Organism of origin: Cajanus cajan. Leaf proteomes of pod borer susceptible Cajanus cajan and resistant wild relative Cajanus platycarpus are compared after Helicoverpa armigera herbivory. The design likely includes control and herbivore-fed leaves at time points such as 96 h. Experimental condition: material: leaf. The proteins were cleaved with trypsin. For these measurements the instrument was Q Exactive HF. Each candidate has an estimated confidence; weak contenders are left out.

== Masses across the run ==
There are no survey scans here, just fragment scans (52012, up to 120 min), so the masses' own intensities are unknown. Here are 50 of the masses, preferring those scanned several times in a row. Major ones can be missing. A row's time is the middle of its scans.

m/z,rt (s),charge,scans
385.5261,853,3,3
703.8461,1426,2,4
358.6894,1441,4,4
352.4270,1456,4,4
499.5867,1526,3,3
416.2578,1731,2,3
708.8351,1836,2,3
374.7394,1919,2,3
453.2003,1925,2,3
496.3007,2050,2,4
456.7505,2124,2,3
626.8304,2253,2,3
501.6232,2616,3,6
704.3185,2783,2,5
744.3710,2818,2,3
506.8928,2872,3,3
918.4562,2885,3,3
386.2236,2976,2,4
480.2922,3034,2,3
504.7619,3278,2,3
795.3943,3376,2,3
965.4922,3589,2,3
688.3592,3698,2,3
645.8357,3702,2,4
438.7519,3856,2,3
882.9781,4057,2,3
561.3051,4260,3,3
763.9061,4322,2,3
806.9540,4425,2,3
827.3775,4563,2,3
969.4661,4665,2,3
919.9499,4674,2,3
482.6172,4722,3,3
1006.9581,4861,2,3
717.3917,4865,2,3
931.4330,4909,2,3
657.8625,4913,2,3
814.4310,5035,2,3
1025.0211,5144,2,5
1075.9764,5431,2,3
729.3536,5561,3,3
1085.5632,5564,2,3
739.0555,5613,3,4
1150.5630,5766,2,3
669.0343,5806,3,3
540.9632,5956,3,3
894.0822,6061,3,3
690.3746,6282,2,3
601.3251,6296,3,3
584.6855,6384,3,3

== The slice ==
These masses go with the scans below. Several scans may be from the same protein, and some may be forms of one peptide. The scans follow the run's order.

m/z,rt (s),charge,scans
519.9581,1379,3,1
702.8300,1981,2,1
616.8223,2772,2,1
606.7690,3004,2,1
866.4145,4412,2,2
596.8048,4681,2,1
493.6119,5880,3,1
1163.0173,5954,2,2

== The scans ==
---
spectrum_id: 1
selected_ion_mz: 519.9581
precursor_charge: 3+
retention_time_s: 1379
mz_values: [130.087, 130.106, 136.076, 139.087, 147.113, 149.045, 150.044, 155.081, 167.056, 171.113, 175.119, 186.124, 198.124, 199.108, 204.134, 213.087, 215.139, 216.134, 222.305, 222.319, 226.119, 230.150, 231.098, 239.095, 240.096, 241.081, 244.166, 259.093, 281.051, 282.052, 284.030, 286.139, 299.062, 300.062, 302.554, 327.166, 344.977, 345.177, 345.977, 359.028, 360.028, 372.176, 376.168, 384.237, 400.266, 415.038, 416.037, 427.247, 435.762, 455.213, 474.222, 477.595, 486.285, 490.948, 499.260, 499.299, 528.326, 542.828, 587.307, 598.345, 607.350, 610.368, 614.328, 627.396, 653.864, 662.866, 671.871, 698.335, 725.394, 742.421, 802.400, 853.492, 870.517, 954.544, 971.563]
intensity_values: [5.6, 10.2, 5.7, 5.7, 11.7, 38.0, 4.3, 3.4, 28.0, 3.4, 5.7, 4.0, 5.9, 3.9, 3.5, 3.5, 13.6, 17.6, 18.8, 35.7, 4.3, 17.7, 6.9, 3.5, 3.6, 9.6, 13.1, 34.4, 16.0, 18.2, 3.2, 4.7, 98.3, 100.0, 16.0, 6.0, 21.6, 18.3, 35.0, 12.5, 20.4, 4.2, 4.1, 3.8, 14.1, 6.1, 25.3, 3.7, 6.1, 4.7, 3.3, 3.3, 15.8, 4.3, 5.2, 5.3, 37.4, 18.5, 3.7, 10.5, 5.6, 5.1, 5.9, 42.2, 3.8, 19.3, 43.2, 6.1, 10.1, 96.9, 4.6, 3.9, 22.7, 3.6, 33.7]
Assignments:
y1-NH3: 130.087
y1: 147.113
b2-H2O: 198.124
b2-NH3: 199.108
int(IT): 215.139
b2: 216.134
int(TK): 230.150
int(EE-CO): 231.098
int(EE-H2O): 241.081
y2: 244.166
int(EE): 259.093
b3-H2O: 327.166
b3: 345.177
int(EEI): 372.176
int(VQR): 384.237
y3: 400.266
y7-NH3²⁺: 427.247
y7²⁺: 435.762
b4: 474.222
y8²⁺: 486.285
y12³⁺: 490.948
int(DVQR): 499.260
y4: 528.326
y9²⁺: 542.828
b5: 587.307
y10-H2O²⁺: 598.345
y10²⁺: 607.350
y5-NH3: 610.368
y5: 627.396
y11-H2O²⁺: 662.866
y11²⁺: 671.871
y6-NH3: 725.394
y6: 742.421
y7-NH3: 853.492
y7: 870.517
y8-NH3: 954.544
y8: 971.563
Top hit: SKEEITKDVQRPK - 0.99

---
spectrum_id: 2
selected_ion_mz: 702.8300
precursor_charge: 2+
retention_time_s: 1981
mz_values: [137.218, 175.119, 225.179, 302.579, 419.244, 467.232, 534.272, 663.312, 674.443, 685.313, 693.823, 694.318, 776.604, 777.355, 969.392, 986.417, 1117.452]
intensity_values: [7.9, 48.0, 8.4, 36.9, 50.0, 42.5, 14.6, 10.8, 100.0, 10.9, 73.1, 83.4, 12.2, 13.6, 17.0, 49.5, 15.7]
Assignments: no assignments
Top hit: unidentified

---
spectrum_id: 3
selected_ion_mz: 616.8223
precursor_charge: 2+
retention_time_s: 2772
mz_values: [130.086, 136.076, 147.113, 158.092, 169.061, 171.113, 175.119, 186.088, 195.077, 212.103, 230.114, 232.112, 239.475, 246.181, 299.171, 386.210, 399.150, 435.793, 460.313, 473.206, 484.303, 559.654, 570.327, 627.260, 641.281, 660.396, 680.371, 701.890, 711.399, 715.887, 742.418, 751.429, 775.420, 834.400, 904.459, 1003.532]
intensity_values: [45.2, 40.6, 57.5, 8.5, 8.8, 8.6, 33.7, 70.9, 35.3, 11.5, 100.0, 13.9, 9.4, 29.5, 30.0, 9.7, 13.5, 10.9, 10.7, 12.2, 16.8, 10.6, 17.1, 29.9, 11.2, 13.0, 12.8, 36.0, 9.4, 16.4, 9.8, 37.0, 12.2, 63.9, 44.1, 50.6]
Assignments:
y1-NH3: 130.086
y1: 147.113
b2-H2O: 212.103
b2: 230.114
y2: 246.181
y4: 460.313
b6-NH3: 627.260
y6: 660.396
y7: 775.420
y8: 904.459
y9: 1003.532
Top hit: TQVEDAETIVK - 0.99

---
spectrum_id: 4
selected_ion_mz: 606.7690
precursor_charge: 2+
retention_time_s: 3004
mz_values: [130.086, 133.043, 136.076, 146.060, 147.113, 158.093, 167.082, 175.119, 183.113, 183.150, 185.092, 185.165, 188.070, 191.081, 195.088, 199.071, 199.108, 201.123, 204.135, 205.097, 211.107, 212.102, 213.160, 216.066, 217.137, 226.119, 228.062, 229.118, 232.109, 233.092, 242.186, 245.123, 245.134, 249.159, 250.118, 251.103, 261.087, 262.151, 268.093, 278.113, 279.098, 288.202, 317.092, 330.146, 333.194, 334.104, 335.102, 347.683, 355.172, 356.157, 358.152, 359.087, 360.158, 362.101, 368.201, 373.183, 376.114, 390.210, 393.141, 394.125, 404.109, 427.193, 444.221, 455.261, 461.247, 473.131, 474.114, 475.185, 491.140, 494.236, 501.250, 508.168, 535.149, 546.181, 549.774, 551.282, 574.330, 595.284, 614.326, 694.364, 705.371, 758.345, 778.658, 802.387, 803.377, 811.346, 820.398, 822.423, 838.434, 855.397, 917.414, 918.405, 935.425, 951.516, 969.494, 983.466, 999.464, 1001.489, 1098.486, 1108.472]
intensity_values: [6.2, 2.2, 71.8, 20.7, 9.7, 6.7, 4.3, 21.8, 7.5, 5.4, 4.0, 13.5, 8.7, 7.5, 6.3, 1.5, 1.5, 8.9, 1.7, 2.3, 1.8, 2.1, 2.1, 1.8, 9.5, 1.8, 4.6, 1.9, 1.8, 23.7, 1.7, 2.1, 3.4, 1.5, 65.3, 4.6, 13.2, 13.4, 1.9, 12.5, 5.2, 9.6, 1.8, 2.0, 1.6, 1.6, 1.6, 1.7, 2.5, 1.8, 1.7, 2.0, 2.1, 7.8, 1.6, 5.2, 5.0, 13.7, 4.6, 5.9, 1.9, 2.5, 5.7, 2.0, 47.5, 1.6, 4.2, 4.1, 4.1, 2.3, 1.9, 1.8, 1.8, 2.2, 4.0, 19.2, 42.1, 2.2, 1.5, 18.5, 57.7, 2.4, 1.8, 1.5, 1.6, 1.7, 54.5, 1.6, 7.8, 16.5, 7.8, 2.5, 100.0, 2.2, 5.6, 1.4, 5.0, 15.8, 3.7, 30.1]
Assignments:
immonium Y: 136.076
y1-NH3: 158.093
y1: 175.119
int(ML-CO): 217.137
y2-NH3: 245.123
int(ML): 245.134
a2: 250.118
int(YD-CO): 251.103
b2-NH3: 261.087
y2: 262.151
b2: 278.113
int(YD): 279.098
int(DML): 360.158
int(DDM): 362.101
y3-NH3: 373.183
b3-NH3: 376.114
y3: 390.210
b3: 393.141
int(YDD): 394.125
y4-NH3: 444.221
y4: 461.247
int(DDML): 475.185
b4-NH3: 491.140
b4: 508.168
y5: 574.330
y6: 705.371
y7-H2O: 802.387
y7-NH3: 803.377
y7: 820.398
y8-H2O: 917.414
y8-NH3: 918.405
y8: 935.425
y9: 1098.486
Top hit: NYDDMLAQSR - 0.99

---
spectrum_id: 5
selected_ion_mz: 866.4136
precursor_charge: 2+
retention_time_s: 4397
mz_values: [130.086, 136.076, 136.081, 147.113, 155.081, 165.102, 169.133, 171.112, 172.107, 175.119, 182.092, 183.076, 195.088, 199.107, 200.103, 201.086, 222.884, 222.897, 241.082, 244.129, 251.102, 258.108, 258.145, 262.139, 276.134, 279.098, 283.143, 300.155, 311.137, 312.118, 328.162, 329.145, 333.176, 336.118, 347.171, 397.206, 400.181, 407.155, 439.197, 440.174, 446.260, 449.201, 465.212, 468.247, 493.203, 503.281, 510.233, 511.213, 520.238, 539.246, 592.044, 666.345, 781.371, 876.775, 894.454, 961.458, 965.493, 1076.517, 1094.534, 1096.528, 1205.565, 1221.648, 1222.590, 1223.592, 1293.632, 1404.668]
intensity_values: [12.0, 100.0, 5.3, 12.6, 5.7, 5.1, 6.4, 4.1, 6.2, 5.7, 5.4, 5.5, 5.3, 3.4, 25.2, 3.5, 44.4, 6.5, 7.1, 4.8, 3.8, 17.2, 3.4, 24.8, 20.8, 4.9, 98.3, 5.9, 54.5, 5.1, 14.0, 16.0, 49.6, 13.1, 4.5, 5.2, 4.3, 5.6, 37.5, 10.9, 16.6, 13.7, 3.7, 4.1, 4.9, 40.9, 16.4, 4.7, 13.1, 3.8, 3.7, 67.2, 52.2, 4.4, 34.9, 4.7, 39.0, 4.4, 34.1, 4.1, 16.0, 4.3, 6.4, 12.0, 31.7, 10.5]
Assignments:
y1-NH3: 130.086
immonium Y: 136.076
y1: 147.113
int(GI): 171.112
int(QA-CO): 172.107
int(EA-H2O): 183.076
int(QA): 200.103
int(EA): 201.086
y2-H2O: 244.129
int(DY-CO): 251.102
int(QE): 258.108
y2: 262.139
int(FQ): 276.134
int(DY): 279.098
a2: 283.143
int(AID): 300.155
b2: 311.137
int(QAQ): 328.162
int(AQE): 329.145
y3: 333.176
int(DYG): 336.118
int(FQA): 347.171
int(AQEA): 400.181
b3: 439.197
y4: 446.260
int(IDYG): 449.201
b4-NH3: 493.203
y5: 503.281
b4: 510.233
y6: 666.345
y7: 781.371
y8: 894.454
y9: 965.493
y10-H2O: 1076.517
y10: 1094.534
y11-NH3: 1205.565
y11: 1222.590
y12: 1293.632
y13-NH3: 1404.668
Top hit: YFQAQEAIDYGIADK - 0.99

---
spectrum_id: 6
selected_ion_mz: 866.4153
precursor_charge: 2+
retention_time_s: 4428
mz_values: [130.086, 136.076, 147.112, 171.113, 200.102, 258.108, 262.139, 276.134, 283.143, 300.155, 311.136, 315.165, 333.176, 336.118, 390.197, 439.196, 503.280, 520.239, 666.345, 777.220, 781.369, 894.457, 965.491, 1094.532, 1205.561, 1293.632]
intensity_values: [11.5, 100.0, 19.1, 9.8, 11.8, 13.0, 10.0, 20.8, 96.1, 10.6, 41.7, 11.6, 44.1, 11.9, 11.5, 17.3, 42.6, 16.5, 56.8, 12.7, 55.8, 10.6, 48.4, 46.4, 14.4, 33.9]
Same precursor as scan 5. The peaks in common include scan 5's y3, y5, y6, y7, y8, y9, y10 and y12.
Assignments:
y1-NH3: 130.086
immonium Y: 136.076
y1: 147.112
int(GI): 171.113
int(QA): 200.102
int(QE): 258.108
y2: 262.139
int(FQ): 276.134
a2: 283.143
int(AID): 300.155
b2: 311.136
y3-H2O: 315.165
y3: 333.176
int(DYG): 336.118
b3: 439.196
y5: 503.280
y6: 666.345
y7: 781.369
y8: 894.457
y9: 965.491
y10: 1094.532
y11-NH3: 1205.561
y12: 1293.632
Top hit: YFQAQEAIDYGIADK - 0.99

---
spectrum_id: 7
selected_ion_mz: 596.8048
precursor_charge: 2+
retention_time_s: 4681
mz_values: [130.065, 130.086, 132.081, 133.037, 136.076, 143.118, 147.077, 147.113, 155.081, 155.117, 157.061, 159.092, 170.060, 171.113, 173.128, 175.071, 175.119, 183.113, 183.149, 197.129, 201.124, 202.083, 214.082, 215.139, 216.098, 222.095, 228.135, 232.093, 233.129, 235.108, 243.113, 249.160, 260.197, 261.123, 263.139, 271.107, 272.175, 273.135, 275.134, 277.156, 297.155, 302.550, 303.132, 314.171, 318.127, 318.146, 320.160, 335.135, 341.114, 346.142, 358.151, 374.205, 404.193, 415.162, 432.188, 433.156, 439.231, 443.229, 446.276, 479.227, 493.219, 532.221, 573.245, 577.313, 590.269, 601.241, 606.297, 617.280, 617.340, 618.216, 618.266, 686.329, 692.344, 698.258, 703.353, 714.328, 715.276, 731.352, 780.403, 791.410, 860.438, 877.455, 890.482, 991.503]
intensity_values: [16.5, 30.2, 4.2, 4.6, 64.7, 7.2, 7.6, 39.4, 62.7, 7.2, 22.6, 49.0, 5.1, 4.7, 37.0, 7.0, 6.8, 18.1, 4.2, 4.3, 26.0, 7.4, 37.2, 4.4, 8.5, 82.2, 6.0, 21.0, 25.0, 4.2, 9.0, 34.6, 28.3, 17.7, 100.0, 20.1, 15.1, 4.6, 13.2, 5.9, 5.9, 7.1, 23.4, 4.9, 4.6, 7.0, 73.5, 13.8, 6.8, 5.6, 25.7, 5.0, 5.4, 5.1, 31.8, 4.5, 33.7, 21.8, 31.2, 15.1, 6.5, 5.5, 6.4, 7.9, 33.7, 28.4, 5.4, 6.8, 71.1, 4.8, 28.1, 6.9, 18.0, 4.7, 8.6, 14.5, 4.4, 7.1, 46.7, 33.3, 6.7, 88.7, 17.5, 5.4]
Assignments:
y1-NH3: 130.086
a2: 147.077
y1: 147.113
b2-H2O: 157.061
immonium W: 159.092
b2: 175.071
b3-H2O: 214.082
int(SGA): 216.098
int(GAV): 228.135
b3: 232.093
y2: 260.197
a4: 275.134
b4: 303.132
int(VVD): 314.171
int(VDM): 346.142
int(DMW): 433.156
y3: 446.276
int(VDMW): 532.221
y4: 577.313
y5: 692.344
y6: 791.410
y7: 890.482
Top hit: SSGAVVDMWIK - 0.99

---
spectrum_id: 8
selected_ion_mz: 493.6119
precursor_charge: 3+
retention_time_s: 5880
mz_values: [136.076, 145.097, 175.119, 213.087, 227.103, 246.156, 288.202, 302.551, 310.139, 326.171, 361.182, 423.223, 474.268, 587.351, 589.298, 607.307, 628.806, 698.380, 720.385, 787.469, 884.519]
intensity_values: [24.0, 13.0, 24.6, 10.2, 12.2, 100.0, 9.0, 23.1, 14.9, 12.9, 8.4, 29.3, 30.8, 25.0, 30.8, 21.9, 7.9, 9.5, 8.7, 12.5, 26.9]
Assignments:
a2: 145.097
y1: 175.119
int(PD): 213.087
y2: 246.156
int(PPD): 310.139
int(PDL): 326.171
y3: 361.182
int(PPDL): 423.223
y4: 474.268
y5: 587.351
int(PPDLPS): 607.307
y7: 787.469
y8: 884.519
Top hit: TAPPDLPSLLLDAR - 0.99

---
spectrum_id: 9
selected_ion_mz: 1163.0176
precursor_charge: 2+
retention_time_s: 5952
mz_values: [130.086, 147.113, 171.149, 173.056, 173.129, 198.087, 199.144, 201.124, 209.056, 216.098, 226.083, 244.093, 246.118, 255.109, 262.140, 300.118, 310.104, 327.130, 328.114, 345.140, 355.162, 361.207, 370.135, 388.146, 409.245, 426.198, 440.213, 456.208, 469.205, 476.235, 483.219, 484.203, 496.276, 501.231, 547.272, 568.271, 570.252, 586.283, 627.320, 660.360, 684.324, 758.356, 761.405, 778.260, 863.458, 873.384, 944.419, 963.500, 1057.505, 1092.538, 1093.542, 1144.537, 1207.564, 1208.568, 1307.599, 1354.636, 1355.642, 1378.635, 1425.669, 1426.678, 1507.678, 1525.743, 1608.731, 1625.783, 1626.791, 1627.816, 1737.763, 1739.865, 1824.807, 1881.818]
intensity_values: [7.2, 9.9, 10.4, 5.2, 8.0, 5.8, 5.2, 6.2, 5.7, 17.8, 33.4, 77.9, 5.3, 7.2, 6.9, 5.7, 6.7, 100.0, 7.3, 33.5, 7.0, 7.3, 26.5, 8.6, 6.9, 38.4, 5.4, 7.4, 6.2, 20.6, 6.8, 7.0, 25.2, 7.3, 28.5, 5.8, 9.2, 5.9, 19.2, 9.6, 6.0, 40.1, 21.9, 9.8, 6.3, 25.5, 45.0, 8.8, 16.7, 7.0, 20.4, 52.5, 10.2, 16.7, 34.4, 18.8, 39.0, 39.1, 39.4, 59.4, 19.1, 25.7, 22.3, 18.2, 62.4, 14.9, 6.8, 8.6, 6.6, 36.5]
Assignments:
y1-NH3: 130.086
y1: 147.113
int(TV-CO): 173.129
int(TV): 201.124
a2: 216.098
b2-H2O: 226.083
b2: 244.093
b3-H2O: 327.130
b3-NH3: 328.114
b3: 345.140
y3: 409.245
b4-H2O: 426.198
b5-H2O: 483.219
b5-NH3: 484.203
y4: 496.276
b5: 501.231
b6-H2O: 570.252
y5: 627.320
y6: 758.356
y7: 873.384
y8: 944.419
y9: 1057.505
y10: 1144.537
y11: 1307.599
y12: 1378.635
y13: 1507.678
y14: 1608.731
y15: 1737.763
y16: 1824.807
y17: 1881.818
Top hit: NETVGSETEAYSIADMMSYVK - 0.99

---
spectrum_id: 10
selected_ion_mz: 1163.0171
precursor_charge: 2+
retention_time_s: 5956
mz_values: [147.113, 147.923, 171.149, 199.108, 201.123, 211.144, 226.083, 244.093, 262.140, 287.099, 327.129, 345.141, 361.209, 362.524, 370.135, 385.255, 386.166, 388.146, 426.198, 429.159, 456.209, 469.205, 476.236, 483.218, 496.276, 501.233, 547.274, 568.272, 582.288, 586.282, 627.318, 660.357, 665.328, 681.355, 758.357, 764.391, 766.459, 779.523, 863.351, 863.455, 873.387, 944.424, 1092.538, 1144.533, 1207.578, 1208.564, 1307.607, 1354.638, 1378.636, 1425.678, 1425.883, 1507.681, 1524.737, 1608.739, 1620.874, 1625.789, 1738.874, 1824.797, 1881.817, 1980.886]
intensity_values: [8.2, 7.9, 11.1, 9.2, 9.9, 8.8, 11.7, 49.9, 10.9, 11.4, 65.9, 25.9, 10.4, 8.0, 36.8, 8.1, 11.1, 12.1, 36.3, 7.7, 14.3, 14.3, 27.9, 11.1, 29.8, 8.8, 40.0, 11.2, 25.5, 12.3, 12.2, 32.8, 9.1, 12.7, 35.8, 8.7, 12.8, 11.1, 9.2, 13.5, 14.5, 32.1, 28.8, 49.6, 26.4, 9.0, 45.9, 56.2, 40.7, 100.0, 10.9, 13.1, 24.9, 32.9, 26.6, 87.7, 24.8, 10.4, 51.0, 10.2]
The same precursor as scan 9 and at about the same time. Recurring here: that scan's y8, y10, y11, y12, y13, y14, y16 and y17.
Assignments:
y1: 147.113
int(TV): 201.123
b2-H2O: 226.083
b2: 244.093
b3-H2O: 327.129
b3: 345.141
b4-H2O: 426.198
b5-H2O: 483.218
y4: 496.276
b5: 501.233
y5: 627.318
y6: 758.357
y7: 873.387
y8: 944.424
y10: 1144.533
y11: 1307.607
y12: 1378.636
y13: 1507.681
y14: 1608.739
y16: 1824.797
y17: 1881.817
y18: 1980.886
Top hit: NETVGSETEAYSIADMMSYVK - 0.99

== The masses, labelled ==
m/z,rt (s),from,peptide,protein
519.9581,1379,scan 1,SKEEITKDVQRPK,ATP-dependent Clp protease proteolytic subunit (A0A151U7T5)
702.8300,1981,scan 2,unlabelled,-
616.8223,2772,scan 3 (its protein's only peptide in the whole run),TQVEDAETIVK,Peptide chain release factor 2 (A0A151TAY6) (rests on one peptide)
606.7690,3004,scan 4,NYDDMLAQSR,ATP-dependent Clp protease proteolytic subunit (A0A151U7T5)
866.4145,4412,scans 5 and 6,YFQAQEAIDYGIADK,ATP-dependent Clp protease proteolytic subunit (A0A151U7T5)
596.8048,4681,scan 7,SSGAVVDMWIK,ATP-dependent Clp protease proteolytic subunit (A0A151U7T5)
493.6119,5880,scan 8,TAPPDLPSLLLDAR,ATP-dependent Clp protease proteolytic subunit (A0A151U7T5)
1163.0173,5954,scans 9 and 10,NETVGSETEAYSIADMMSYVK,ATP-dependent Clp protease proteolytic subunit (A0A151U7T5)

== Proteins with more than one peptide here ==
- Scans 1, 4, 5, 6, 7, 8, 9 and 10: 6 peptides of ATP-dependent Clp protease proteolytic subunit (KK1_008011, A0A151U7T5). These scans cover residues 148-161, 209-229, 274-284, 306-333 and 346-355 of its 373 residues.